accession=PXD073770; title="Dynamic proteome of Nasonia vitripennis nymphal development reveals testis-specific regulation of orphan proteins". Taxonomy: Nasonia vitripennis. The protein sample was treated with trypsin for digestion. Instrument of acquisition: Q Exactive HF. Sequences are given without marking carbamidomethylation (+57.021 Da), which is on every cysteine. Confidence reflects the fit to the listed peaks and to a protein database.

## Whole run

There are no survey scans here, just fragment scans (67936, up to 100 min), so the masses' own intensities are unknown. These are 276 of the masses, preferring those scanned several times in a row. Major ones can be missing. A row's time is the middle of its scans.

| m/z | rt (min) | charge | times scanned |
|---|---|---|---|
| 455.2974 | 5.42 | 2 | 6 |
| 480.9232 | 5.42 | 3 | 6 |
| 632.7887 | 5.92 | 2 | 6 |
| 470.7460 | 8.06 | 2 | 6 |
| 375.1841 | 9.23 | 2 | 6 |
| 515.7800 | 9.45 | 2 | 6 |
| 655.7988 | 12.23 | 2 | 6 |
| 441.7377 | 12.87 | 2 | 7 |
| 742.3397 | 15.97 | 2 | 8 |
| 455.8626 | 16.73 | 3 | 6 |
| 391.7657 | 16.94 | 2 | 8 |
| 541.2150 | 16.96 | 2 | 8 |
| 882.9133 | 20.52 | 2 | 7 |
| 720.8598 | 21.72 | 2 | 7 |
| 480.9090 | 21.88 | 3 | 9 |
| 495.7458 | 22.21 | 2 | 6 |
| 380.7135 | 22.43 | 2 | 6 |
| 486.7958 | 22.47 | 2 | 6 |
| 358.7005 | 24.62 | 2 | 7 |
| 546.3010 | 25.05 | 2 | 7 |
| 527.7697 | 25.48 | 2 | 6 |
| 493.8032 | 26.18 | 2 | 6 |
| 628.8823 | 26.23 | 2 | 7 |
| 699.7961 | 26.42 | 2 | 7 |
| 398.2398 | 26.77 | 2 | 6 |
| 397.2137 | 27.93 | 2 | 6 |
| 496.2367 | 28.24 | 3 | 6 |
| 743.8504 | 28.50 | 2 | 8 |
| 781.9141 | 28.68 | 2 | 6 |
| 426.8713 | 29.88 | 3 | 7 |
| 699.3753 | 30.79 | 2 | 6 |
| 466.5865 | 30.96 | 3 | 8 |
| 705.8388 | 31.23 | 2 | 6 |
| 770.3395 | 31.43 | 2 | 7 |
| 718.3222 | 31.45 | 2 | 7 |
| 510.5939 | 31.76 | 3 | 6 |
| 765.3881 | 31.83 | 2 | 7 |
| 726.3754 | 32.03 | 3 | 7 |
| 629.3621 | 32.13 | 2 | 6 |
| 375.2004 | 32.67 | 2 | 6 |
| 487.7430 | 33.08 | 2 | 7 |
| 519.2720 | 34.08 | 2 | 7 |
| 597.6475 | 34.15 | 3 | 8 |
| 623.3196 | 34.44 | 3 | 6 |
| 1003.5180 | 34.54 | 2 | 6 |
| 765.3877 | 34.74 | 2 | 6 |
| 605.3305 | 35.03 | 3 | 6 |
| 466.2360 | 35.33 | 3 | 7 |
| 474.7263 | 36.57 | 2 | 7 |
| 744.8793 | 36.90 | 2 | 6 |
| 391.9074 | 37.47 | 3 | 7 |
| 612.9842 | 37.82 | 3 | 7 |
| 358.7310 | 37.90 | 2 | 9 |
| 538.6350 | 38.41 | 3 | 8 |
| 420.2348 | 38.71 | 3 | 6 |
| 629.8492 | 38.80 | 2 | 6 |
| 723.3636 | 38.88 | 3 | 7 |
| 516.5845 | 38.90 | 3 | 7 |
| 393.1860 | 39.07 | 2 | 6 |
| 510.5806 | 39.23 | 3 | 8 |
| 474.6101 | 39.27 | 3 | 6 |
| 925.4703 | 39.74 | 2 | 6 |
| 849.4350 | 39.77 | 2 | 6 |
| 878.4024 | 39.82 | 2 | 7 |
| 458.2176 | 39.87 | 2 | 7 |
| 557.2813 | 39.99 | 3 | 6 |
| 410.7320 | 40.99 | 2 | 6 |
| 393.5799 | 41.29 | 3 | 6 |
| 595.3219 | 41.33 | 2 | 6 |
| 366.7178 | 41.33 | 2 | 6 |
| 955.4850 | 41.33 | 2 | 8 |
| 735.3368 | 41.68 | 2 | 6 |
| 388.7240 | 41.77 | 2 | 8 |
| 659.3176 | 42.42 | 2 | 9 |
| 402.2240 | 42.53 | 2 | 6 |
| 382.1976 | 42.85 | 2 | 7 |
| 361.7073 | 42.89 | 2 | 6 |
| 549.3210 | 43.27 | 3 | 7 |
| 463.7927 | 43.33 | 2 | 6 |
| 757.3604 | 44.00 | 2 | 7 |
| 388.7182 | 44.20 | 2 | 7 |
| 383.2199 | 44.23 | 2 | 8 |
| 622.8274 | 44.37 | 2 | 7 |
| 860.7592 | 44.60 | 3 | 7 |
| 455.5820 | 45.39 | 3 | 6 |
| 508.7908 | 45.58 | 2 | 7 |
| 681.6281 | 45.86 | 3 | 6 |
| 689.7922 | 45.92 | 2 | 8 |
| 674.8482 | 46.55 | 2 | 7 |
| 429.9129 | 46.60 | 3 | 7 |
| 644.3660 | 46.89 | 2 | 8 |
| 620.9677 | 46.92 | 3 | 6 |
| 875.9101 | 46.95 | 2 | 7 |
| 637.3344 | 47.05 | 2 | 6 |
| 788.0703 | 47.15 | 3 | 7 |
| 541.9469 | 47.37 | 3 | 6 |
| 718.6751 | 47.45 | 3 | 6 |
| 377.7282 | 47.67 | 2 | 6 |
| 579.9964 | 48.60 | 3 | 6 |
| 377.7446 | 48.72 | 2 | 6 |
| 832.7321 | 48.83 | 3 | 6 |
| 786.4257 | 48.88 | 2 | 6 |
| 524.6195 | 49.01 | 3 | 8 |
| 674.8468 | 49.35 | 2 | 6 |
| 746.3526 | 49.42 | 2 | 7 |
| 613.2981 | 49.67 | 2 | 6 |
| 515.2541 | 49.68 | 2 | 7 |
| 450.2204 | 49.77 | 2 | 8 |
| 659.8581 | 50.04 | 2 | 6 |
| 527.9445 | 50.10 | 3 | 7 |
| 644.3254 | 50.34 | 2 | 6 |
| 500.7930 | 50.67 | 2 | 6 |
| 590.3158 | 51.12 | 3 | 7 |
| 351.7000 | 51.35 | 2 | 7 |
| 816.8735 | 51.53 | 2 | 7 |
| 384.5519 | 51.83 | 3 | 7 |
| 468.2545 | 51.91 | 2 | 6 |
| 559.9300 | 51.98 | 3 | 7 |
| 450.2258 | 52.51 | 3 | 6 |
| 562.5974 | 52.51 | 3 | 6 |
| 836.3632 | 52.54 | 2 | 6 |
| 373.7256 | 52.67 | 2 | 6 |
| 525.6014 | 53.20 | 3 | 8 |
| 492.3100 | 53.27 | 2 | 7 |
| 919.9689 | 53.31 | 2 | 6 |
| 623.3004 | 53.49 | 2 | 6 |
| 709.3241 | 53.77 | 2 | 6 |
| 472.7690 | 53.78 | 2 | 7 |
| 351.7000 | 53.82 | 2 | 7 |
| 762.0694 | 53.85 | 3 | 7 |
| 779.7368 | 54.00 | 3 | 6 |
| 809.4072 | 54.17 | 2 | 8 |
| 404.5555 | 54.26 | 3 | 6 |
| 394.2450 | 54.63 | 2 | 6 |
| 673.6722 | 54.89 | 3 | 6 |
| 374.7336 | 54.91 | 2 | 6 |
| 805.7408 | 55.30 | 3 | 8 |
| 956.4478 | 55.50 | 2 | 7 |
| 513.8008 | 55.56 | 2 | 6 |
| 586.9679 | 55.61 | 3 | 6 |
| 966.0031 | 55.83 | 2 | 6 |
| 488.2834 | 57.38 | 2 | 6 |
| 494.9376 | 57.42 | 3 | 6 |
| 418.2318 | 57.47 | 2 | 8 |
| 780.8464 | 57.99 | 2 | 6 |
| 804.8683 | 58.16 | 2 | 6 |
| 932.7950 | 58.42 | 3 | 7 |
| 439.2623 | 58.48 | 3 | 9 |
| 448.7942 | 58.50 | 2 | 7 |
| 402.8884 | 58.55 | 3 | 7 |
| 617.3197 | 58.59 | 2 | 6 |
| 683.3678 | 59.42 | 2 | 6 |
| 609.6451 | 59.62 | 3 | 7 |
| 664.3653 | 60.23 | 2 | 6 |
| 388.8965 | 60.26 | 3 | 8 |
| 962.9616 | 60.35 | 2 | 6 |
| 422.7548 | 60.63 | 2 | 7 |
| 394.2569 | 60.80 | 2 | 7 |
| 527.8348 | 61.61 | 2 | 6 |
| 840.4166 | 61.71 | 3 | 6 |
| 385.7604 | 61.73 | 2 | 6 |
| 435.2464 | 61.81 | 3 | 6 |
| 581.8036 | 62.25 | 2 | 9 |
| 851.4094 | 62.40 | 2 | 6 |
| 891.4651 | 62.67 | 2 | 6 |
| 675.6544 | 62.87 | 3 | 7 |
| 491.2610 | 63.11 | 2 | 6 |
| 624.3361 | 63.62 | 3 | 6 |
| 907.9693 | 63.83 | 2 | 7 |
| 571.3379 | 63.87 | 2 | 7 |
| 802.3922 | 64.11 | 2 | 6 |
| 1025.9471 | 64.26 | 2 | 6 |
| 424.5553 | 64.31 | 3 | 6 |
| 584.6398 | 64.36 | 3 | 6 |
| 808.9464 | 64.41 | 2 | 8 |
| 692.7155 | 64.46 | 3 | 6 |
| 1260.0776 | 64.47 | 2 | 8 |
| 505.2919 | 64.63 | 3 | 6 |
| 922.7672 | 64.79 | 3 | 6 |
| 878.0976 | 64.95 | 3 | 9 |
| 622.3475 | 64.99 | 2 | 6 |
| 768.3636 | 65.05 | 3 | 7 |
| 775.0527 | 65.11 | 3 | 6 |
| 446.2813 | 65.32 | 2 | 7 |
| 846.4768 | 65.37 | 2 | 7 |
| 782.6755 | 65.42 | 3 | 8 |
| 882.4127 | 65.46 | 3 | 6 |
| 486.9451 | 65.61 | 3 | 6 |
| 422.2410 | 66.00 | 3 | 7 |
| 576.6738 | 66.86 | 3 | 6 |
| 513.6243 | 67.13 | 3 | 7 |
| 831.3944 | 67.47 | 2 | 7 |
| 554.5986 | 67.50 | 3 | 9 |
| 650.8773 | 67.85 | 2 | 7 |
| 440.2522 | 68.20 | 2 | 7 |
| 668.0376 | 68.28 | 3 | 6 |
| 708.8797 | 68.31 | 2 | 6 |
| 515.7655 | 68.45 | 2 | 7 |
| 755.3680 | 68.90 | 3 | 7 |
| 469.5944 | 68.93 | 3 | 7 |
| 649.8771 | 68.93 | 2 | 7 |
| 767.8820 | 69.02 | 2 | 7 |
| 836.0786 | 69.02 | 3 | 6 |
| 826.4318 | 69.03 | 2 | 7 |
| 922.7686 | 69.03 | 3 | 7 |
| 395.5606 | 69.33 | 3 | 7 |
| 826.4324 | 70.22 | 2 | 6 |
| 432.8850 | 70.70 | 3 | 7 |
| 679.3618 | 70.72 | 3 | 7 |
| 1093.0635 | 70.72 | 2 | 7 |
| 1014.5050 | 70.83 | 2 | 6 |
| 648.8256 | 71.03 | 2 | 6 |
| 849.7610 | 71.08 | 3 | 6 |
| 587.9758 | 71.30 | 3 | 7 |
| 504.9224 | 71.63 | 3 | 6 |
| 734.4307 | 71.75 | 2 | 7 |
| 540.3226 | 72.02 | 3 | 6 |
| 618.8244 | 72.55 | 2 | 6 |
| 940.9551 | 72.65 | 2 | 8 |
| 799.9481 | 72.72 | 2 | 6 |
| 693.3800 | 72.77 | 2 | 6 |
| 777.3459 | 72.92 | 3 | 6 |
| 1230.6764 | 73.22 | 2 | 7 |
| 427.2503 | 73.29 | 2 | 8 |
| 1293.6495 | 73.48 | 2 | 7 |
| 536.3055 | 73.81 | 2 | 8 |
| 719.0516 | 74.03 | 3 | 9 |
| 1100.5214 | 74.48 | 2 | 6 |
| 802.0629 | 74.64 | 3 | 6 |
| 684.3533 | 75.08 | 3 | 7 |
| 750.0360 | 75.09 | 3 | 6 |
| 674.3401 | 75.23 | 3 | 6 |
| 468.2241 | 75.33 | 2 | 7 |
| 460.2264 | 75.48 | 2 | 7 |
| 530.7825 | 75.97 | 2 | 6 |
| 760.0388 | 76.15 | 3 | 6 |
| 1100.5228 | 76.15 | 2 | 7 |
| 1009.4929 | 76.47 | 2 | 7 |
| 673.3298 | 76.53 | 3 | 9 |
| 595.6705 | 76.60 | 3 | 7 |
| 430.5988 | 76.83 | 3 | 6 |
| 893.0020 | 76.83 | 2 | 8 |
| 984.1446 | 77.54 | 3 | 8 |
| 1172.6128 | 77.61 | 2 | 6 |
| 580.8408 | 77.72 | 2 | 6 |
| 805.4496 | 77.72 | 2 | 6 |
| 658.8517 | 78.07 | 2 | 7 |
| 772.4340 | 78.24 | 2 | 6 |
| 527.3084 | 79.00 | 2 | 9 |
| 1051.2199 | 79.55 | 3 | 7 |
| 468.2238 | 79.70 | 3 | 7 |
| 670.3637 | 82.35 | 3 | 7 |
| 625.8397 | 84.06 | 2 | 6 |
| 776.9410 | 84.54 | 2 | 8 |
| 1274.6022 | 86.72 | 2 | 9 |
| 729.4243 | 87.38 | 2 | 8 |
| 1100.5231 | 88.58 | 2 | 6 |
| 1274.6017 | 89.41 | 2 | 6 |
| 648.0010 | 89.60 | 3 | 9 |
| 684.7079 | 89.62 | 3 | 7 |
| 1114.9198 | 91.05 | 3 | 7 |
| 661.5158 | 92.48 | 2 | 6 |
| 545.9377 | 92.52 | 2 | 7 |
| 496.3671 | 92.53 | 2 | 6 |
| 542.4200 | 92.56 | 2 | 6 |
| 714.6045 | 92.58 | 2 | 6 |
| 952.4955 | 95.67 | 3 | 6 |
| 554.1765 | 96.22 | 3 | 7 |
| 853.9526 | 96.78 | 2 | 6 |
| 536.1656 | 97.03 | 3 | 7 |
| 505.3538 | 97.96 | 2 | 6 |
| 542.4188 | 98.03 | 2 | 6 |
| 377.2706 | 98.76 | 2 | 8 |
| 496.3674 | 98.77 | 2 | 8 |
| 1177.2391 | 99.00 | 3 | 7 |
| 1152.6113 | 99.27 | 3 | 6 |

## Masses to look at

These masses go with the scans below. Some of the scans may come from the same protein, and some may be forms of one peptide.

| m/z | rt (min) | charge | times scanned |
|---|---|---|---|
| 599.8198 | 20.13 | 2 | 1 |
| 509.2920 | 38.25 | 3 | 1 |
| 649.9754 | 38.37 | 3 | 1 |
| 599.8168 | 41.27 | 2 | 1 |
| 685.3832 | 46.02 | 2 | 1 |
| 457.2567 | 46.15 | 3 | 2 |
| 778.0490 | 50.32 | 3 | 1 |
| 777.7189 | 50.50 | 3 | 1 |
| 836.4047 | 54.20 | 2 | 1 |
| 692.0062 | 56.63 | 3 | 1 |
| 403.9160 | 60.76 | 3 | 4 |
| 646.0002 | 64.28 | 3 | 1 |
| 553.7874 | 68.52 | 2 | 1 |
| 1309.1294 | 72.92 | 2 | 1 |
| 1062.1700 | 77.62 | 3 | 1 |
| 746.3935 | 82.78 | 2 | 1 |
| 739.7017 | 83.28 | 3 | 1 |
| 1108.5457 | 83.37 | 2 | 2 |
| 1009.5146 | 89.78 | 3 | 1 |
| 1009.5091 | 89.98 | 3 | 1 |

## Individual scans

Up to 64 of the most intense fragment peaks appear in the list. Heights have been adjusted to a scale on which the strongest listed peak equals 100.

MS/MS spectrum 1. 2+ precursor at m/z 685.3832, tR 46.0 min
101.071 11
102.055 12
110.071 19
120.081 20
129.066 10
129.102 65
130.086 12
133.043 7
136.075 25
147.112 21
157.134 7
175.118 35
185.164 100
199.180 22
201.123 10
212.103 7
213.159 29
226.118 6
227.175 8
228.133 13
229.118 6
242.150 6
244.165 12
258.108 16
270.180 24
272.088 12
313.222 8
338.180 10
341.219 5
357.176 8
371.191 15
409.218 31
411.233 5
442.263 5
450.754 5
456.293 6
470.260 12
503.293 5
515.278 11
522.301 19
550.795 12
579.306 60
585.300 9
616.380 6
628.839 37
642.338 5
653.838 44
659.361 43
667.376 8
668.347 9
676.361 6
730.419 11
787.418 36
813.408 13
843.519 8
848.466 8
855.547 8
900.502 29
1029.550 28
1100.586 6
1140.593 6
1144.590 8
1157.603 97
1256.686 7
Proposed peptide: IVGAELQHIAYR
Confidence: 99%
Protein: Peroxidase (A0A7M7GCJ2)
Fragment matches: 101.071 (Imm-Q); 102.055 (Imm-E); 110.071 (Imm-H); 129.066 (GA internal); 136.075 (Imm-Y); 175.118 (y1); 185.164 (a2); 213.159 (b2); 228.133 (VGA internal); 242.150 (LQ internal); 258.108 (GAE internal); 270.180 (b3); 313.222 (a4); 338.180 (y2); 341.219 (b4); 357.176 (VGAE internal); 371.191 (ELQ internal); 409.218 (y3); 442.263 (a5); 450.754 (y7^2+); 470.260 (b5); 515.278 (y8^2+); 522.301 (y4); 550.795 (y9^2+); 579.306 (y10^2+); 628.839 (y11^2+); 642.338 (y5-NH3); 659.361 (y5); 787.418 (y6); 848.466 (b8); 900.502 (y7); 1029.550 (y8); 1100.586 (y9); 1157.603 (y10); 1256.686 (y11)

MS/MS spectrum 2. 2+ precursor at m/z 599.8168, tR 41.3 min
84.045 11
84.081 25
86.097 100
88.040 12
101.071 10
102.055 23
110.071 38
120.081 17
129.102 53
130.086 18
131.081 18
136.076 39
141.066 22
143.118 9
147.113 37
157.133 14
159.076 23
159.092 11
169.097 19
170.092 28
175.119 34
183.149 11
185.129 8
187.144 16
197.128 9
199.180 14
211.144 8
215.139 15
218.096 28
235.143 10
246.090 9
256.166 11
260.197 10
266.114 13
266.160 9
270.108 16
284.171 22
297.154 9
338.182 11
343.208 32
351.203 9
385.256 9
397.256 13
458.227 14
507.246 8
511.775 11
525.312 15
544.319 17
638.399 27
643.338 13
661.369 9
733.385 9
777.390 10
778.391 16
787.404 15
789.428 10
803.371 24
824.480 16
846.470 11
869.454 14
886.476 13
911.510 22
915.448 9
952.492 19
Proposed peptide: GTESWIQLHK
Confidence: 99%
Protein: Peroxidase (A0A7M7GCJ2)
Fragment matches: 84.045 (Imm-E-H2O); 84.081 (Imm-K-NH3); 86.097 (Imm-L/I); 101.071 (Imm-Q); 102.055 (Imm-E); 110.071 (Imm-H); 129.102 (y1-H2O); 130.086 (y1-NH3); 131.081 (a2); 141.066 (b2-H2O); 147.113 (y1); 159.076 (b2); 159.092 (Imm-W); 266.160 (y2-H2O); 270.108 (b3-H2O); 284.171 (y2); 397.256 (y3); 511.775 (y8-H2O^2+); 525.312 (y4); 638.399 (y5); 824.480 (y6); 911.510 (y7); 915.448 (b8)

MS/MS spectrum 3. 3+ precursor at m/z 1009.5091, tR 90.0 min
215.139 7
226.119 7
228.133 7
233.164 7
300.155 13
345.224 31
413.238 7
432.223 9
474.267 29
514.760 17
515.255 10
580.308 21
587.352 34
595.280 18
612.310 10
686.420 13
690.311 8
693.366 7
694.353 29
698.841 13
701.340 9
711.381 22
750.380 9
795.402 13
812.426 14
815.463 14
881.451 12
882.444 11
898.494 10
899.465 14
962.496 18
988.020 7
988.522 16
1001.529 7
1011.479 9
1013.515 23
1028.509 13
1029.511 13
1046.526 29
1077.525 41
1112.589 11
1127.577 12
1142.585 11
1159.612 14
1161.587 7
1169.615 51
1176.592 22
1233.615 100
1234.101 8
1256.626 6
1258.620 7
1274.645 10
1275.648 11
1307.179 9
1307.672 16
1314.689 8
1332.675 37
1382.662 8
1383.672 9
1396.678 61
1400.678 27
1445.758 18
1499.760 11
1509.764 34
Proposed peptide: QQLNQVTSFIDGSVIYGVDM(ox)EVVE(me)GLR
Confidence: 35%
Protein: Peroxidase (A0A7M7GCJ2), if the peptide is right
Fragment matches: 228.133 (LN internal); 300.155 (VE(me)G internal); 345.224 (y3); 413.238 (VE(me)GL internal); 587.352 (y5); 595.280 (b5-NH3); 612.310 (b5); 686.420 (y6); 693.366 (b6-H2O); 694.353 (b6-NH3); 698.841 (y12^2+); 711.381 (b6); 795.402 (b7-NH3); 812.426 (b7); 815.463 (y7); 881.451 (b8-H2O); 898.494 (y8-CH4SO); 899.465 (b8); 962.496 (y8); 1028.509 (b9-H2O); 1029.511 (b9-H2O M+1); 1046.526 (b9); 1077.525 (y9); 1112.589 (y10-CH4SO); 1142.585 (b10-NH3); 1159.612 (b10); 1169.615 (y11-CH4SO); 1176.592 (y10); 1233.615 (y11); 1256.626 (b11-H2O); 1274.645 (b11); 1275.648 (b11 M+1); 1332.675 (y12-CH4SO); 1396.678 (y12); 1400.678 (b13-H2O); 1445.758 (y13-CH4SO); 1499.760 (b14-H2O); 1509.764 (y13)

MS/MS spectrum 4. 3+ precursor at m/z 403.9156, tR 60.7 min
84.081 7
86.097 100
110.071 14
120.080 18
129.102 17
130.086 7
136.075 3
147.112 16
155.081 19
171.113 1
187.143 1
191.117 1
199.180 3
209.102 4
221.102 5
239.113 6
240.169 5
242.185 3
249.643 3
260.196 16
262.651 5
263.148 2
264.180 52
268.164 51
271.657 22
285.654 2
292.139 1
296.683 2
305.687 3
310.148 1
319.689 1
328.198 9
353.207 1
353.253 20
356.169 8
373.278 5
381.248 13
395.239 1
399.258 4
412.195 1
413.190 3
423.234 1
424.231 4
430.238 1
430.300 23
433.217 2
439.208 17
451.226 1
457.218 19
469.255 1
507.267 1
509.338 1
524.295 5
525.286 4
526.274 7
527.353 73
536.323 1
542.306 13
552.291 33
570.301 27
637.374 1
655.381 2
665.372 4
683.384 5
Proposed peptide: FAHTLIPGLIK
Confidence: 99%
Protein: Peroxidase (A0A7M7GCJ2)
Fragment matches: 84.081 (Imm-K-NH3); 86.097 (Imm-L/I); 110.071 (Imm-H); 120.080 (Imm-F); 129.102 (y1-H2O); 130.086 (y1-NH3); 147.112 (y1); 155.081 (PG internal); 171.113 (GL internal); 187.143 (y3^2+); 191.117 (a2); 209.102 (AH internal); 221.102 (HT-H2O internal); 239.113 (HT internal); 242.185 (y2-H2O); 260.196 (y2); 264.180 (y5^2+); 268.164 (IPG internal); 285.654 (b5^2+); 292.139 (AHT-H2O internal); 310.148 (AHT internal); 356.169 (b3); 373.278 (y3); 381.248 (LIPG internal); 423.234 (AHTL internal); 430.300 (y4); 439.208 (b4-H2O); 457.218 (b4); 527.353 (y5); 542.306 (a5); 552.291 (b5-H2O); 570.301 (b5); 665.372 (b6-H2O); 683.384 (b6)

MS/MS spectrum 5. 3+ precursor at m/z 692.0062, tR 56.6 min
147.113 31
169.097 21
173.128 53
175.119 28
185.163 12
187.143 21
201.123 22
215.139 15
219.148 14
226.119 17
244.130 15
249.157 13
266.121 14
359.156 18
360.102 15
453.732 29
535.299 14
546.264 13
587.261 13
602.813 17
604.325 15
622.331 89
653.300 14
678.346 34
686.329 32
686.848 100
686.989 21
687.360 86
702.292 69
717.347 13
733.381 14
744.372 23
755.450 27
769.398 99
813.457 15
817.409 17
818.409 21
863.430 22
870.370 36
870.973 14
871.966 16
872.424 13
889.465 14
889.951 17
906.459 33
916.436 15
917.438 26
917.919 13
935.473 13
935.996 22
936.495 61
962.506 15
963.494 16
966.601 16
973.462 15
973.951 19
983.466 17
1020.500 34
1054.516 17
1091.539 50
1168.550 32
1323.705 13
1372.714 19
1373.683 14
Proposed peptide: KDDEVDPAIANHFSAAAFR
Confidence: 99%
Protein: Peroxidase (A0A7M7GCJ2)
Fragment matches: 169.097 (PA internal); 175.119 (y1); 226.119 (b2-H2O); 244.130 (b2); 359.156 (b3); 360.102 (DDE internal); 453.732 (y8^2+); 535.299 (y5); 587.261 (b5); 602.813 (y11^2+); 604.325 (y6-H2O); 622.331 (y6); 653.300 (b12^2+); 678.346 (y13-NH3^2+); 686.329 (p-NH3^3+); 702.292 (b6); 744.372 (y14^2+); 769.398 (y7); 906.459 (y8); 973.462 (y18^2+); 983.466 (b9); 1020.500 (y9); 1054.516 (b10); 1091.539 (y10); 1168.550 (b11); 1372.714 (y13)

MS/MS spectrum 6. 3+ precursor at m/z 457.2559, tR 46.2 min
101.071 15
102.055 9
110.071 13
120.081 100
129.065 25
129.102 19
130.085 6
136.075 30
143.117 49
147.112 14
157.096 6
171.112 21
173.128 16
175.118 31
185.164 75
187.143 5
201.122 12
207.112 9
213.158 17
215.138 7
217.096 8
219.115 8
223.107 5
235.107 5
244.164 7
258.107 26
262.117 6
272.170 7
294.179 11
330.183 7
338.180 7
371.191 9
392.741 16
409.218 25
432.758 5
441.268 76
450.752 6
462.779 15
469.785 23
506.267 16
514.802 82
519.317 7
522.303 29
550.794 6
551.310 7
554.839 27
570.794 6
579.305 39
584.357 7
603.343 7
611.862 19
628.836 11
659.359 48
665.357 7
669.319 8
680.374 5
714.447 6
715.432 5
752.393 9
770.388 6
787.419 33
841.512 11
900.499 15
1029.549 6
Same neutral mass as scan 1, at another charge and at about the same time. Shared peaks include that scan's y5, y6, y7, y7^2+, y8, y9^2+, y10^2+ and y11^2+.
Proposed peptide: IVGAELQHIAYR
Confidence: 99%
Protein: Peroxidase (A0A7M7GCJ2)
Fragment matches: 101.071 (Imm-Q); 102.055 (Imm-E); 110.071 (Imm-H); 136.075 (Imm-Y); 175.118 (y1); 185.164 (a2); 213.158 (b2); 258.107 (GAE internal); 330.183 (y5^2+); 338.180 (y2); 371.191 (ELQ internal); 409.218 (y3); 450.752 (y7^2+); 506.267 (y8-H2O^2+); 522.303 (y4); 550.794 (y9^2+); 570.794 (y10-NH3^2+); 579.305 (y10^2+); 628.836 (y11^2+); 659.359 (y5); 770.388 (y6-NH3); 787.419 (y6); 900.499 (y7); 1029.549 (y8)

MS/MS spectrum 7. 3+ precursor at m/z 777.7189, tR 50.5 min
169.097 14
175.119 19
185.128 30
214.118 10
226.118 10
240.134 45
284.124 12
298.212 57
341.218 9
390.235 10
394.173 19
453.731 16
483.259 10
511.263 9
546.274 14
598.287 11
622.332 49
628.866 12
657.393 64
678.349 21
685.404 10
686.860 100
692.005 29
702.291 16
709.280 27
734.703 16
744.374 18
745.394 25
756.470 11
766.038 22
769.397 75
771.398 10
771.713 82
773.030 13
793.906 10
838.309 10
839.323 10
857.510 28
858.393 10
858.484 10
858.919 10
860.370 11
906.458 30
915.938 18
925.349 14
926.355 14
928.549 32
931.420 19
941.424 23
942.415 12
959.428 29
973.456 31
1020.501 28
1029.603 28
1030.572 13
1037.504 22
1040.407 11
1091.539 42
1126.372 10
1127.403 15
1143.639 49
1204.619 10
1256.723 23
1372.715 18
Against scan 5, the neutral mass is about 257.14 Da heavier. Shared peaks include scan 5's y7, y8, y8^2+, y9, y10, y13, y14^2+ and y18^2+. Moved by the same mass: scan 5's b6 to 959.428 (b8 here).
Proposed peptide: EKKDDEVDPAIANHFSAAAFR
Confidence: 99%
Protein: Peroxidase (A0A7M7GCJ2)
Fragment matches: 169.097 (PA internal); 175.119 (y1); 185.128 (AI internal); 214.118 (AAA internal); 240.134 (b2-H2O); 284.124 (DPA internal); 453.731 (y8^2+); 483.259 (b4-H2O); 546.274 (y10^2+); 598.287 (b5-H2O); 622.332 (y6); 678.349 (y13-NH3^2+); 686.860 (y13^2+); 692.005 (y19^3+); 734.703 (y20^3+); 744.374 (y14^2+); 769.397 (y7); 771.713 (p-H2O^3+); 793.906 (y15^2+); 906.458 (y8); 915.938 (y17^2+); 941.424 (b8-H2O); 959.428 (b8); 973.456 (y18^2+); 1020.501 (y9); 1037.504 (y19^2+); 1091.539 (y10); 1204.619 (y11); 1372.715 (y13)

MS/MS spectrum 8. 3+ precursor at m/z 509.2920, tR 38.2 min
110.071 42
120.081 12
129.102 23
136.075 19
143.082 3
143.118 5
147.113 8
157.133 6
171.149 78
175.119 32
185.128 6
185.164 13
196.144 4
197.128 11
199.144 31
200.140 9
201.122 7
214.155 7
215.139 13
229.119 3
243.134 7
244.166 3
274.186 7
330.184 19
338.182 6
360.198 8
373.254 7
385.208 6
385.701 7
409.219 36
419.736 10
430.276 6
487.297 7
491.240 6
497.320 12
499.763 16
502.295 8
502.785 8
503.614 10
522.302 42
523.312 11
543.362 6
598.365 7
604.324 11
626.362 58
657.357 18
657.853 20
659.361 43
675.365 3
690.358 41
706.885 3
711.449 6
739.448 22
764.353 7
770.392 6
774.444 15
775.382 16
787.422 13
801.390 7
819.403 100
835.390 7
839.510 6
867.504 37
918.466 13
Against scan 1, the neutral mass is about 156.10 Da heavier. Recurring here: scan 1's y1, y2, y3, y4, y5 and y6. Moved by the same mass: that scan's b4 to 497.320 (b5 here), b5 to 626.362 (b6 here).
Proposed peptide: RIVGAELQHIAYR
Confidence: 99%
Protein: Peroxidase (A0A7M7GCJ2)
Fragment matches: 110.071 (Imm-H); 136.075 (Imm-Y); 175.119 (y1); 330.184 (y5^2+); 338.182 (y2); 385.701 (y6-NH3^2+); 409.219 (y3); 497.320 (b5); 502.785 (b9^2+); 503.614 (p-NH3^3+); 522.302 (y4); 598.365 (a6); 626.362 (b6); 659.361 (y5); 711.449 (a7); 739.448 (b7); 770.392 (y6-NH3); 787.422 (y6); 839.510 (a8); 867.504 (b8)
Likely also present: VVEGMEVVR (2+, m/z 509.27): 199.144 (b2); 274.186 (y2); 373.254 (y3); 385.208 (b4); 502.295 (y4); 690.358 (y6); 819.403 (y7); 918.466 (y8)

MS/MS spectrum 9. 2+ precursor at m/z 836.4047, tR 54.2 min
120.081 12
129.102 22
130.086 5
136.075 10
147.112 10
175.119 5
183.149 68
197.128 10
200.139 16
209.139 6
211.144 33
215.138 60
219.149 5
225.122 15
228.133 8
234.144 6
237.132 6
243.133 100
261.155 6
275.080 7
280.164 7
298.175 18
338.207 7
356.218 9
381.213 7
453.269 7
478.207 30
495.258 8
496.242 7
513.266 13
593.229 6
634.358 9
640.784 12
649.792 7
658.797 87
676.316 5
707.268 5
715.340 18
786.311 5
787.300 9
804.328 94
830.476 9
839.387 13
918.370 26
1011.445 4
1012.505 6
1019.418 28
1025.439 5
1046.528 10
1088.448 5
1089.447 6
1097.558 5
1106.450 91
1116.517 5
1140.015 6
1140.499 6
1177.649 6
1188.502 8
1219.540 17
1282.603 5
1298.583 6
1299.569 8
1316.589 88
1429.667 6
Proposed peptide: ELLPISTNPNDGCNK
Confidence: 99%
Protein: Peroxidase (A0A7M7GCJ2)
Fragment matches: 129.102 (y1-H2O); 130.086 (y1-NH3); 147.112 (y1); 183.149 (LP-CO internal); 211.144 (LP internal); 215.138 (a2); 225.122 (b2-H2O); 243.133 (b2); 261.155 (y2); 275.080 (CN internal); 280.164 (PIS-H2O internal); 298.175 (PIS internal); 338.207 (b3-H2O); 356.218 (b3); 453.269 (b4); 478.207 (y4); 513.266 (PISTN internal); 593.229 (y5); 649.792 (y12-H2O^2+); 658.797 (y12^2+); 715.340 (y13^2+); 786.311 (y7-H2O); 787.300 (y7-NH3); 804.328 (y7); 918.370 (y8); 1019.418 (y9); 1088.448 (y10-H2O); 1089.447 (y10-H2O M+1); 1106.450 (y10); 1219.540 (y11); 1298.583 (y12-H2O); 1299.569 (y12-NH3); 1316.589 (y12); 1429.667 (y13)

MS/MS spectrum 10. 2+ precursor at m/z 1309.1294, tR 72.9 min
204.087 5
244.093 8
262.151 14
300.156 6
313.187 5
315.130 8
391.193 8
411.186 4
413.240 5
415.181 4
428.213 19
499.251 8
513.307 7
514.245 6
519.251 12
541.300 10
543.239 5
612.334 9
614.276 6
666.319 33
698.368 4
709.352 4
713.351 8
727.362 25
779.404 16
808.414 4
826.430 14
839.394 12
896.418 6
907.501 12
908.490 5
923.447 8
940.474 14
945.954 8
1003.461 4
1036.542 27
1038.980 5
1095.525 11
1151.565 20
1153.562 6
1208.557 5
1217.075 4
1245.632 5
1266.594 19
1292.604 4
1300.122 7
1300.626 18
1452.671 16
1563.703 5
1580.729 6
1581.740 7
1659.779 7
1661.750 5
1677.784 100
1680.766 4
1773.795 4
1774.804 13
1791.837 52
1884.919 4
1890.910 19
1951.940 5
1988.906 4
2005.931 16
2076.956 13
Proposed peptide: IAQDLADVNPQWDDEKIFQESR
Confidence: 99%
Protein: Peroxidase (A0A7M7GCJ2)
Fragment matches: 244.093 (QD internal); 262.151 (y2); 300.156 (DLA internal); 313.187 (b3); 315.130 (AQD internal); 391.193 (y3); 411.186 (b4-NH3); 415.181 (DLAD internal); 428.213 (b4); 519.251 (y4); 541.300 (b5); 612.334 (b6); 666.319 (y5); 709.352 (b7-H2O); 727.362 (b7); 779.404 (y6); 808.414 (b8-H2O); 826.430 (b8); 839.394 (y13^2+); 896.418 (y14^2+); 907.501 (y7); 923.447 (b9-NH3); 940.474 (b9); 945.954 (y15^2+); 1003.461 (y16^2+); 1036.542 (y8); 1038.980 (y17^2+); 1095.525 (y18^2+); 1151.565 (y9); 1208.557 (y20-NH3^2+); 1217.075 (y20^2+); 1266.594 (y10); 1300.122 (p-H2O^2+); 1300.626 (p-NH3^2+); 1452.671 (y11); 1563.703 (b14-H2O); 1580.729 (y12); 1581.740 (y12 M+1); 1659.779 (y13-H2O); 1677.784 (y13); 1774.804 (y14-NH3); 1791.837 (y14); 1890.910 (y15); 1951.940 (b17); 1988.906 (y16-NH3); 2005.931 (y16); 2076.956 (y17)

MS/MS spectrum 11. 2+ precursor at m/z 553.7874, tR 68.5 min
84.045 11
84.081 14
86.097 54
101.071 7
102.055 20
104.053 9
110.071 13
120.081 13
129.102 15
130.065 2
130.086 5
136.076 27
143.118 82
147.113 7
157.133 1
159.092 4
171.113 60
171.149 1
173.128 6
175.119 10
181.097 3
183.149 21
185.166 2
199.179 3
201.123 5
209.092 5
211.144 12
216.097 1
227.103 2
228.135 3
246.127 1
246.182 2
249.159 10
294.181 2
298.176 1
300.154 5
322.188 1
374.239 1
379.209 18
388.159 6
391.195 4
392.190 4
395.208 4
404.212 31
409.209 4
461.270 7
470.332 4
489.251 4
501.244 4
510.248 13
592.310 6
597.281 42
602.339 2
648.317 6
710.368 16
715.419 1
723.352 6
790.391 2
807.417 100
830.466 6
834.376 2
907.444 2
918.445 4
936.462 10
Proposed peptide: GLEPLSMGFR
Confidence: 99%
Protein: Peroxidase (A0A7M7GCJ2)
Fragment matches: 84.045 (Imm-E-H2O); 86.097 (Imm-L/I); 102.055 (Imm-E); 104.053 (Imm-M); 120.081 (Imm-F); 143.118 (a2); 171.113 (b2); 173.128 (LS-CO internal); 175.119 (y1); 183.149 (PL-CO internal); 201.123 (LS internal); 209.092 (EP-H2O internal); 211.144 (PL internal); 227.103 (EP internal); 298.176 (PLS internal); 300.154 (b3); 322.188 (y2); 379.209 (y3); 395.208 (y7-H2O^2+); 404.212 (y7^2+); 510.248 (y4); 597.281 (y5); 710.368 (y6); 790.391 (y7-NH3); 807.417 (y7); 918.445 (y8-H2O); 936.462 (y8)
Likely also present: SYHIFYQMMSGAVK (3+, m/z 554.60): 147.113 (y1); 246.182 (y2); 374.239 (y4); 388.159 (b3); 461.270 (y5); 501.244 (b4); 592.310 (y6); 648.317 (b5); 723.352 (y7)

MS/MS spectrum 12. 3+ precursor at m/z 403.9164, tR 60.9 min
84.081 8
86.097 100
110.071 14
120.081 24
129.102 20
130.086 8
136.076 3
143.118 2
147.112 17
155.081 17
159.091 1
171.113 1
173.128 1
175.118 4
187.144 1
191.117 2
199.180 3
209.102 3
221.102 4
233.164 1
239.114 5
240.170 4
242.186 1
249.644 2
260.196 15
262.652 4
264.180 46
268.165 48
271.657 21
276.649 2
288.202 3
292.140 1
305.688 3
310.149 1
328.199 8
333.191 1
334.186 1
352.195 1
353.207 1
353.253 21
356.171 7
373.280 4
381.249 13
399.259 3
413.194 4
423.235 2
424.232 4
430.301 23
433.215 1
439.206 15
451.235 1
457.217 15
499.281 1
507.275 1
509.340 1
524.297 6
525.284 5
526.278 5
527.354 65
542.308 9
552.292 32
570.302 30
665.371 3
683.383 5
Same precursor as scan 4 and at about the same time. Recurring here: scan 4's b6, y1, y2, y3, y3^2+, y4, y5 and y5^2+.
Proposed peptide: FAHTLIPGLIK
Confidence: 99%
Protein: Peroxidase (A0A7M7GCJ2)
Fragment matches: 84.081 (Imm-K-NH3); 86.097 (Imm-L/I); 110.071 (Imm-H); 120.081 (Imm-F); 129.102 (y1-H2O); 130.086 (y1-NH3); 143.118 (GL-CO internal); 147.112 (y1); 155.081 (PG internal); 171.113 (GL internal); 187.144 (y3^2+); 191.117 (a2); 209.102 (AH internal); 221.102 (HT-H2O internal); 239.114 (HT internal); 242.186 (y2-H2O); 260.196 (y2); 264.180 (y5^2+); 268.165 (IPG internal); 276.649 (b5-H2O^2+); 292.140 (AHT-H2O internal); 310.149 (AHT internal); 333.191 (b6-H2O^2+); 334.186 (HTL-H2O internal); 352.195 (HTL internal); 356.171 (b3); 373.280 (y3); 381.249 (LIPG internal); 423.235 (AHTL internal); 430.301 (y4); 439.206 (b4-H2O); 457.217 (b4); 527.354 (y5); 542.308 (a5); 552.292 (b5-H2O); 570.302 (b5); 665.371 (b6-H2O); 683.383 (b6)

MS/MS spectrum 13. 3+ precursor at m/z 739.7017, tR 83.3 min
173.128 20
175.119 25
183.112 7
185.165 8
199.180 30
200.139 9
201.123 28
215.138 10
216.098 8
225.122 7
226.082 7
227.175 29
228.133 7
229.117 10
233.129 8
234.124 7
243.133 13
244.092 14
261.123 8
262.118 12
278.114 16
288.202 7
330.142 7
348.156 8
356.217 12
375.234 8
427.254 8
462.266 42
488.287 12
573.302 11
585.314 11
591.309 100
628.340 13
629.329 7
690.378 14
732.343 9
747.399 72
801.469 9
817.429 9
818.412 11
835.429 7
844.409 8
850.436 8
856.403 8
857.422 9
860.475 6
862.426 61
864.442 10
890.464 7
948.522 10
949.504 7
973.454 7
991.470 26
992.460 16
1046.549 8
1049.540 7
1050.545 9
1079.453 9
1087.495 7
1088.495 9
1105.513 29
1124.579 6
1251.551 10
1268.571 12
Proposed peptide: LLFNPYSLYNEDGVESSIR selected as M+1
Confidence: 99%
Protein: Peroxidase (A0A7M7GCJ2)
Fragment matches: 173.128 (SL-CO internal); 175.119 (y1); 183.112 (SL-H2O internal); 199.180 (a2); 201.123 (SL internal); 216.098 (NE-CO internal); 226.082 (NE-H2O internal); 227.175 (b2); 229.117 (VE internal); 233.129 (PY-CO internal); 234.124 (FN-CO internal); 244.092 (NE internal); 261.123 (PY internal); 262.118 (FN internal); 278.114 (YN internal); 288.202 (y2); 330.142 (PYS-H2O internal); 348.156 (PYS internal); 375.234 (y3); 462.266 (y4); 488.287 (b4); 573.302 (y5-H2O); 591.309 (y5); 690.378 (y6); 747.399 (y7); 817.429 (b7-H2O); 818.412 (b7-NH3); 835.429 (b7); 844.409 (y8-H2O); 862.426 (y8); 948.522 (b8); 973.454 (y9-H2O); 991.470 (y9); 1087.495 (y10-H2O); 1088.495 (y10-H2O M+1); 1105.513 (y10); 1251.551 (y11-NH3); 1268.571 (y11)

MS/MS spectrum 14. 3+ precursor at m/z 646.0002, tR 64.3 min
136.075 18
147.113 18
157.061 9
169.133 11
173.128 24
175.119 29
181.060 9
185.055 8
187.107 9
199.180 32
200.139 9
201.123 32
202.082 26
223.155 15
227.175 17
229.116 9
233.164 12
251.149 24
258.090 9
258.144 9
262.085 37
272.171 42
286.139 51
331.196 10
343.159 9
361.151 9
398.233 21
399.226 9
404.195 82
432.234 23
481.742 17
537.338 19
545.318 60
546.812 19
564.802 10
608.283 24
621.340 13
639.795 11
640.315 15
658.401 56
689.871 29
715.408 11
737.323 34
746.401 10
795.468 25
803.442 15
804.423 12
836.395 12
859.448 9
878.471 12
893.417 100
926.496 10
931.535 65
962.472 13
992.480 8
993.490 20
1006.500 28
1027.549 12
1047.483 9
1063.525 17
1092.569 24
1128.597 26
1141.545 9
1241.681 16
Proposed peptide: SNENLHLTTMHLLWAR
Confidence: 99%
Protein: Peroxidase (A0A7M7GCJ2)
Fragment matches: 175.119 (y1); 185.055 (b2-NH3); 202.082 (b2); 398.233 (y6^2+); 432.234 (y3); 545.318 (y4); 564.802 (y9^2+); 621.340 (y10^2+); 639.795 (b11^2+); 658.401 (y5); 689.871 (y11^2+); 795.468 (y6); 803.442 (y13^2+); 859.448 (y14-NH3^2+); 926.496 (y7); 992.480 (b9-H2O); 1027.549 (y8); 1128.597 (y9); 1241.681 (y10)
Likely also present: GDIIGVEGFPCK (2+, m/z 646.32): 147.113 (y1); 286.139 (b3); 399.226 (b4); 404.195 (y3); 608.283 (y5); 737.323 (y6); 836.395 (y7); 893.417 (y8); 1006.500 (y9)

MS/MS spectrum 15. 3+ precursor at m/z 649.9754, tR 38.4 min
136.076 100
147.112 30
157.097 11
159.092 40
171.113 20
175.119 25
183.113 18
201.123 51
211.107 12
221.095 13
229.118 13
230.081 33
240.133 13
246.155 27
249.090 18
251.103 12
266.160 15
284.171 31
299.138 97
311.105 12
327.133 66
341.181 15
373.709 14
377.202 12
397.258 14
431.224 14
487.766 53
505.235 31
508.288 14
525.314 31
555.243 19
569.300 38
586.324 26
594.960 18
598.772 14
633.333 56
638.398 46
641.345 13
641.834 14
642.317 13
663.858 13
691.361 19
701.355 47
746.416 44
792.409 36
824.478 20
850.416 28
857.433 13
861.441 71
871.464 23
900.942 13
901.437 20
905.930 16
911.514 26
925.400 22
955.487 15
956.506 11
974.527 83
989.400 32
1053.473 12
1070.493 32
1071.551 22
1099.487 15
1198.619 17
Compared with scan 2, the neutral mass is about 749.29 Da heavier. Shared peaks include that scan's y1, y2, y3, y4, y5, y6 and y7.
Proposed peptide: M(ox)TDEEKGTESWIQLHK
Confidence: 99%
Protein: Peroxidase (A0A7M7GCJ2)
Fragment matches: 147.112 (y1); 159.092 (Imm-W); 221.095 (a2); 249.090 (b2); 266.160 (y2-H2O); 284.171 (y2); 397.258 (y3); 508.288 (y4-NH3); 525.314 (y4); 638.398 (y5); 663.858 (y11^2+); 824.478 (y6); 850.416 (y14^2+); 900.942 (y15^2+); 901.437 (y15^2+ M+1); 911.514 (y7); 1198.619 (y10)
Likely also present: YYLDLKENSR (2+, m/z 650.83): 175.119 (y1); 327.133 (b2); 505.235 (y4); 555.243 (b4); 633.333 (y5); 746.416 (y6); 861.441 (y7); 974.527 (y8)

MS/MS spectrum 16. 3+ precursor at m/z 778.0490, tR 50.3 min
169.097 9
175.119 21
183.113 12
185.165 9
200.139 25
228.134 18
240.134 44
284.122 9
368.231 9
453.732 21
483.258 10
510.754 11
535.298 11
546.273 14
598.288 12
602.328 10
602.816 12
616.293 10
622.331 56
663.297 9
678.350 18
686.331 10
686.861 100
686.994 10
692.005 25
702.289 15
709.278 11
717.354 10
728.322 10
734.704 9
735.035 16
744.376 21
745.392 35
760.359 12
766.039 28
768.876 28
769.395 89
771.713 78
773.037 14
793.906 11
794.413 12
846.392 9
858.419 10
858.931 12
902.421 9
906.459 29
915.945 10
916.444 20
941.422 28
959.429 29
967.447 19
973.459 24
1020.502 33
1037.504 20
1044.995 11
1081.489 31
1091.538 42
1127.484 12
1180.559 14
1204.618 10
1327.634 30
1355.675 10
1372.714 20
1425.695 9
Proposed peptide: EKKDDEVDPAIANHFSAAAFR selected as M+1
Confidence: 99%
Protein: Peroxidase (A0A7M7GCJ2)
Fragment matches: 169.097 (PA internal); 175.119 (y1); 240.134 (b2-H2O); 284.122 (DPA internal); 368.231 (b3-H2O); 453.732 (y8^2+); 483.258 (b4-H2O); 510.754 (y9^2+); 535.298 (y5); 546.273 (y10^2+); 598.288 (b5-H2O); 602.816 (y11^2+); 616.293 (b5); 622.331 (y6); 678.350 (y13-NH3^2+); 686.861 (y13^2+); 692.005 (y19^3+); 734.704 (y20^3+); 735.035 (y20^3+ M+1); 744.376 (y14^2+); 769.395 (y7); 771.713 (p-H2O^3+); 793.906 (y15^2+); 794.413 (y15^2+ M+1); 906.459 (y8); 915.945 (y17^2+); 916.444 (y17^2+ M+1); 941.422 (b8-H2O); 959.429 (b8); 973.459 (y18^2+); 1020.502 (y9); 1037.504 (y19^2+); 1091.538 (y10); 1204.618 (y11); 1355.675 (y13-NH3); 1372.714 (y13); 1425.695 (b13)

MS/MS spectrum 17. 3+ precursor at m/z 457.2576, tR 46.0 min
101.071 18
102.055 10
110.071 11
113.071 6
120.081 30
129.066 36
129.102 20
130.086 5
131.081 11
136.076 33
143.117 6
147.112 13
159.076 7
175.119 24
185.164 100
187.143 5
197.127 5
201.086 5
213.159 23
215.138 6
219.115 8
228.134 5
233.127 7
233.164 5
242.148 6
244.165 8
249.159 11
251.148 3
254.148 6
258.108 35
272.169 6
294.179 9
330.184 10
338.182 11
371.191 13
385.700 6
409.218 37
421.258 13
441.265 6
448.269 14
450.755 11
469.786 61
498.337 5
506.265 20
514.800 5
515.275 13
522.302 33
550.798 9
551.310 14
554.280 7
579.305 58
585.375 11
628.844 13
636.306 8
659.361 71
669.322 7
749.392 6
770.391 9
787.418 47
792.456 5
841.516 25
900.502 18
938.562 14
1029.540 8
The same neutral mass as scan 1, in a different charge state and at about the same time. Recurring here: that scan's y6, y7, y7^2+, y8, y8^2+, y9^2+, y10^2+ and y11^2+.
Proposed peptide: IVGAELQHIAYR
Confidence: 99%
Protein: Peroxidase (A0A7M7GCJ2)
Fragment matches: 101.071 (Imm-Q); 102.055 (Imm-E); 110.071 (Imm-H); 129.066 (GA internal); 136.076 (Imm-Y); 175.119 (y1); 185.164 (a2); 201.086 (AE internal); 213.159 (b2); 228.134 (VGA internal); 242.148 (LQ internal); 251.148 (HI internal); 258.108 (GAE internal); 330.184 (y5^2+); 338.182 (y2); 371.191 (ELQ internal); 385.700 (y6-NH3^2+); 409.218 (y3); 450.755 (y7^2+); 515.275 (y8^2+); 522.302 (y4); 550.798 (y9^2+); 579.305 (y10^2+); 628.844 (y11^2+); 659.361 (y5); 770.391 (y6-NH3); 787.418 (y6); 900.502 (y7); 1029.540 (y8)

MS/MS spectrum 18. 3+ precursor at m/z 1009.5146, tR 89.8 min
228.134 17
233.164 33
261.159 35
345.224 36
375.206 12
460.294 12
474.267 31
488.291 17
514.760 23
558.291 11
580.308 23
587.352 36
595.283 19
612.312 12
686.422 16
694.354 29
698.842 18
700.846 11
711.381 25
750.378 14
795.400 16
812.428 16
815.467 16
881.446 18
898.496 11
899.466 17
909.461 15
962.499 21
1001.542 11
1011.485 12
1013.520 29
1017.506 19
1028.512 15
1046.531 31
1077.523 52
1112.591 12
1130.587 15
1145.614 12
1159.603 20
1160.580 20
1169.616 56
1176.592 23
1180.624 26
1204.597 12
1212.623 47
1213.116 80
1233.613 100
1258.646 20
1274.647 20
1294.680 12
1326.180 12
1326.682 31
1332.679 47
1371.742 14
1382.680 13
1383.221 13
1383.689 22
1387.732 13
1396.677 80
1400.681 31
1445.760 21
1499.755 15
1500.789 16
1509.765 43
Proposed peptide: QQLNQVTSFIDGSVIYGVDM(ox)EVVE(me)GLR
Confidence: 85%
Protein: Peroxidase (A0A7M7GCJ2)
Fragment matches: 228.134 (LN internal); 233.164 (FI-CO internal); 261.159 (FI internal); 345.224 (y3); 488.291 (y4); 587.352 (y5); 595.283 (b5-NH3); 612.312 (b5); 686.422 (y6); 694.354 (b6-NH3); 698.842 (y12^2+); 711.381 (b6); 795.400 (b7-NH3); 812.428 (b7); 815.467 (y7); 881.446 (b8-H2O); 898.496 (y8-CH4SO); 899.466 (b8); 962.499 (y8); 1028.512 (b9-H2O); 1046.531 (b9); 1077.523 (y9); 1112.591 (y10-CH4SO); 1159.603 (b10); 1169.616 (y11-CH4SO); 1176.592 (y10); 1233.613 (y11); 1274.647 (b11); 1332.679 (y12-CH4SO); 1396.677 (y12); 1400.681 (b13-H2O); 1445.760 (y13-CH4SO); 1499.755 (b14-H2O); 1509.765 (y13)

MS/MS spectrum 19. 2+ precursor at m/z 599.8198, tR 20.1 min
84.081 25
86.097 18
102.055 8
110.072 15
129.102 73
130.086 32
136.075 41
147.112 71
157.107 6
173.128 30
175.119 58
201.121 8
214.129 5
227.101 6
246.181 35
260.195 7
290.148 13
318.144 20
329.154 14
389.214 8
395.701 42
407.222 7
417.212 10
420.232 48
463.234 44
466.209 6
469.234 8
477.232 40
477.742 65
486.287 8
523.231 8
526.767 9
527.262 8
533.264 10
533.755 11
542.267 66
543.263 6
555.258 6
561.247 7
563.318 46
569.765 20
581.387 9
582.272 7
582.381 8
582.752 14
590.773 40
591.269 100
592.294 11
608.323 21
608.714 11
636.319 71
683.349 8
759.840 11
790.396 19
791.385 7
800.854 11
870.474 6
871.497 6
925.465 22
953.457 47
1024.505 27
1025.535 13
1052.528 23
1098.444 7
Proposed peptide: GRDHGLPGYVK
Confidence: 99%
Protein: Peroxidase (A0A7M7GCJ2)
Fragment matches: 84.081 (Imm-K-NH3); 86.097 (Imm-L/I); 110.072 (Imm-H); 129.102 (y1-H2O); 130.086 (y1-NH3); 136.075 (Imm-Y); 147.112 (y1); 214.129 (b2); 246.181 (y2); 318.144 (PGY internal); 329.154 (b3); 395.701 (b8^2+); 417.212 (PGYV internal); 466.209 (b4); 477.232 (b9^2+); 523.231 (b5); 526.767 (b10^2+); 563.318 (y5); 608.323 (a6); 636.319 (b6); 790.396 (b8); 870.474 (y8); 925.465 (a9); 953.457 (b9); 1052.528 (b10)

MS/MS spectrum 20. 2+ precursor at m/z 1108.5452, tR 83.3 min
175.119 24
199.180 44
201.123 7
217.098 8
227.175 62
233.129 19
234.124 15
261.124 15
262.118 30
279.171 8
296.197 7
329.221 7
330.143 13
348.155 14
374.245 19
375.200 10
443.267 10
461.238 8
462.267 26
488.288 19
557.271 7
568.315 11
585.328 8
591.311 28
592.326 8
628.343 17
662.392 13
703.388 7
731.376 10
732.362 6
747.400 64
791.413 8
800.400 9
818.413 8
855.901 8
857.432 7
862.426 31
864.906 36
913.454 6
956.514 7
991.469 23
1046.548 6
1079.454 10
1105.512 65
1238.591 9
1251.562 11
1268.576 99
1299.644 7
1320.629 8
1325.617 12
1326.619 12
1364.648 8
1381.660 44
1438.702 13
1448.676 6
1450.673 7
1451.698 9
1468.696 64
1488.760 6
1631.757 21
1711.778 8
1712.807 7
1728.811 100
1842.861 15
Proposed peptide: LLFNPYSLYNEDGVESSIR
Confidence: 99%
Protein: Peroxidase (A0A7M7GCJ2)
Fragment matches: 175.119 (y1); 199.180 (a2); 201.123 (SL internal); 227.175 (b2); 233.129 (PY-CO internal); 234.124 (FN-CO internal); 261.124 (PY internal); 262.118 (FN internal); 330.143 (PYS-H2O internal); 348.155 (PYS internal); 374.245 (b3); 375.200 (LFN internal); 461.238 (PYSL internal); 462.267 (y4); 488.288 (b4); 568.315 (b5-NH3); 591.311 (y5); 731.376 (b6-NH3); 747.400 (y7); 818.413 (b7-NH3); 855.901 (y15-H2O^2+); 862.426 (y8); 864.906 (y15^2+); 991.469 (y9); 1105.512 (y10); 1268.576 (y11); 1381.660 (y12); 1450.673 (y13-H2O); 1451.698 (b12-H2O); 1468.696 (y13); 1631.757 (y14); 1711.778 (y15-NH3); 1728.811 (y15); 1842.861 (y16)

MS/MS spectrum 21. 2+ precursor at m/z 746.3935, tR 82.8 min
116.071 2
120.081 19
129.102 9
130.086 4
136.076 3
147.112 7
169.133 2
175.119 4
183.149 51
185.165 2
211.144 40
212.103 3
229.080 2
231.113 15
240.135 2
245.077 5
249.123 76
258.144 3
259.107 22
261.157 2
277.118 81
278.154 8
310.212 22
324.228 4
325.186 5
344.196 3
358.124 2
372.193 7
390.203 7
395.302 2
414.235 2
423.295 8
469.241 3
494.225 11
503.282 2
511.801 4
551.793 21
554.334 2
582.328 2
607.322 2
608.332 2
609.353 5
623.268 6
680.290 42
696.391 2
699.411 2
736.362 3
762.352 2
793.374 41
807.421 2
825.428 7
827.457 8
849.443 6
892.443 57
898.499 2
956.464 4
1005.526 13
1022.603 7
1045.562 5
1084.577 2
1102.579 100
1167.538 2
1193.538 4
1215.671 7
Proposed peptide: EFLPIVLGESEMK
Confidence: 99%
Protein: Peroxidase (A0A7M7GCJ2)
Fragment matches: 120.081 (Imm-F); 129.102 (y1-H2O); 130.086 (y1-NH3); 147.112 (y1); 183.149 (LP-CO internal); 211.144 (LP internal); 249.123 (a2); 259.107 (b2-H2O); 277.118 (b2); 278.154 (y2); 310.212 (PIV internal); 324.228 (LPI internal); 372.193 (b3-H2O); 390.203 (b3); 423.295 (LPIV internal); 469.241 (b4-H2O); 494.225 (y4); 551.793 (y10^2+); 582.328 (b5-H2O); 608.332 (y11^2+); 623.268 (y5); 680.290 (y6); 699.411 (b6); 793.374 (y7); 892.443 (y8); 1005.526 (y9); 1084.577 (y10-H2O); 1102.579 (y10); 1215.671 (y11)
Likely also present: FGLDATAVGDEGGFAPNILENK (3+, m/z 745.70): 261.157 (y2); 503.282 (y4); 827.457 (y7); 898.499 (y8); 1045.562 (y9)

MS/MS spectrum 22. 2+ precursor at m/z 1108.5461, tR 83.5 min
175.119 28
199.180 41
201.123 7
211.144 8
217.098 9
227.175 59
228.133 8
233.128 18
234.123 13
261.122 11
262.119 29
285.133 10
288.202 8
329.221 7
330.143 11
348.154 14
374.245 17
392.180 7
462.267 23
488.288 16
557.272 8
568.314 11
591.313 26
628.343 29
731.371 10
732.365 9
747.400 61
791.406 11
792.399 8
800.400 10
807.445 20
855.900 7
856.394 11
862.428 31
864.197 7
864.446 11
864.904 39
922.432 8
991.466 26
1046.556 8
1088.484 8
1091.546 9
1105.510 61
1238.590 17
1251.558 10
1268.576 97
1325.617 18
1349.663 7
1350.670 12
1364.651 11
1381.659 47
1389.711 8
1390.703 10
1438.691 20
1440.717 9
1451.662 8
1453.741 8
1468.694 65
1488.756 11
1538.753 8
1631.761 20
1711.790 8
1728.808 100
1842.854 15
Same precursor as scan 20 and at about the same time. Shared peaks include scan 20's y10, y11, y12, y13, y14, y15, y15^2+ and y16.
Proposed peptide: LLFNPYSLYNEDGVESSIR
Confidence: 99%
Protein: Peroxidase (A0A7M7GCJ2)
Fragment matches: 175.119 (y1); 199.180 (a2); 201.123 (SL internal); 227.175 (b2); 233.128 (PY-CO internal); 234.123 (FN-CO internal); 261.122 (PY internal); 262.119 (FN internal); 288.202 (y2); 330.143 (PYS-H2O internal); 348.154 (PYS internal); 374.245 (b3); 462.267 (y4); 488.288 (b4); 568.314 (b5-NH3); 591.313 (y5); 731.371 (b6-NH3); 747.400 (y7); 855.900 (y15-H2O^2+); 856.394 (y15-NH3^2+); 862.428 (y8); 864.904 (y15^2+); 991.466 (y9); 1088.484 (y10-NH3); 1105.510 (y10); 1251.558 (y11-NH3); 1268.576 (y11); 1381.659 (y12); 1468.694 (y13); 1631.761 (y14); 1711.790 (y15-NH3); 1728.808 (y15); 1842.854 (y16)

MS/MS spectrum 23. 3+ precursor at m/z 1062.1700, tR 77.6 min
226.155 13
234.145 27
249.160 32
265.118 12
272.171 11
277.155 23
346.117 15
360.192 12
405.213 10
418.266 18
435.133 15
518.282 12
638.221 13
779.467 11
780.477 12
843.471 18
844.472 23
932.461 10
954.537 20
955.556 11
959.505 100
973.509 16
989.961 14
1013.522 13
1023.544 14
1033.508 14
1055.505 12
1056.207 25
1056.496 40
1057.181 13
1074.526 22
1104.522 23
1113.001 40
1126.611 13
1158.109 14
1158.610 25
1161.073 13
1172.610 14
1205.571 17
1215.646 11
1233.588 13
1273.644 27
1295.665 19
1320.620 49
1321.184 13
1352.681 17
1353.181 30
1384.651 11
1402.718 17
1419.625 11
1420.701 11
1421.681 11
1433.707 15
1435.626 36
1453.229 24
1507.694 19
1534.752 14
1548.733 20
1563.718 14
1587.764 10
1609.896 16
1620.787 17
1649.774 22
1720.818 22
Proposed peptide: EYCGQPKPLSFAELKDDMDPESLDAISK selected as M+1
Confidence: 90%
Protein: Peroxidase (A0A7M7GCJ2)
Fragment matches: 226.155 (PK internal); 234.145 (y2); 265.118 (a2); 346.117 (CGQ internal); 418.266 (y4); 435.133 (b3-H2O); 638.221 (b5); 932.461 (b16^2+); 959.505 (y9); 989.961 (b17^2+); 1055.505 (b18^2+); 1056.496 (b9-NH3); 1074.526 (y10); 1113.001 (b19^2+); 1161.073 (y21^2+); 1205.571 (y11); 1273.644 (y23^2+); 1320.620 (y12); 1435.626 (y13); 1507.694 (b13); 1563.718 (y14); 1620.787 (b14)

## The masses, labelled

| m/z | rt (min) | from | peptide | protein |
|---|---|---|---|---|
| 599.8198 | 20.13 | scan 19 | GRDHGLPGYVK | Peroxidase (A0A7M7GCJ2) |
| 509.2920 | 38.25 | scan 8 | RIVGAELQHIAYR | Peroxidase (A0A7M7GCJ2) |
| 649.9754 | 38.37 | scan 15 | M(ox)TDEEKGTESWIQLHK | Peroxidase (A0A7M7GCJ2) |
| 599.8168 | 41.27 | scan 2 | GTESWIQLHK | Peroxidase (A0A7M7GCJ2) |
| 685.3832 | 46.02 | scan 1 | IVGAELQHIAYR | Peroxidase (A0A7M7GCJ2) |
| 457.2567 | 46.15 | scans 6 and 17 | IVGAELQHIAYR | Peroxidase (A0A7M7GCJ2) |
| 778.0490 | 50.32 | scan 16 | EKKDDEVDPAIANHFSAAAFR selected as M+1 | Peroxidase (A0A7M7GCJ2) |
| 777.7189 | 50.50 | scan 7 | EKKDDEVDPAIANHFSAAAFR | Peroxidase (A0A7M7GCJ2) |
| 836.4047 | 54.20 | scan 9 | ELLPISTNPNDGCNK | Peroxidase (A0A7M7GCJ2) |
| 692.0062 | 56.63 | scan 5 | KDDEVDPAIANHFSAAAFR | Peroxidase (A0A7M7GCJ2) |
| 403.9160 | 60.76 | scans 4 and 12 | FAHTLIPGLIK | Peroxidase (A0A7M7GCJ2) |
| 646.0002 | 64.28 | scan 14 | SNENLHLTTMHLLWAR | Peroxidase (A0A7M7GCJ2) |
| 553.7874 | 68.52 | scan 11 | GLEPLSMGFR | Peroxidase (A0A7M7GCJ2) |
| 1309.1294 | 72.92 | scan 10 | IAQDLADVNPQWDDEKIFQESR | Peroxidase (A0A7M7GCJ2) |
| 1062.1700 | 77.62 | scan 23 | EYCGQPKPLSFAELKDDMDPESLDAISK selected as M+1 | Peroxidase (A0A7M7GCJ2) |
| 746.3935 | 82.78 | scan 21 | EFLPIVLGESEMK | Peroxidase (A0A7M7GCJ2) |
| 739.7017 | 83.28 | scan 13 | LLFNPYSLYNEDGVESSIR selected as M+1 | Peroxidase (A0A7M7GCJ2) |
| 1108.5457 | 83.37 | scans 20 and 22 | LLFNPYSLYNEDGVESSIR | Peroxidase (A0A7M7GCJ2) |
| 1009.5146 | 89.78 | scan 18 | QQLNQVTSFIDGSVIYGVDM(ox)EVVE(me)GLR | Peroxidase (A0A7M7GCJ2) |
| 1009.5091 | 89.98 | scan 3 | QQLNQVTSFIDGSVIYGVDM(ox)EVVE(me)GLR (only a guess) | Peroxidase (A0A7M7GCJ2), if the peptide is right |

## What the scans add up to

- Scans 1, 2, 4, 5, 6, 7, 8, 9, 10, 11, 12, 13, 14, 15, 16, 17, 18, 19, 20, 21, 22 and 23: 16 peptides of Peroxidase (A0A7M7GCJ2). These scans cover residues 359-385, 402-416, 434-449, 454-501, 504-580, 627-637 and 640-667 of its 1421 residues. Scan 3 may belong here too.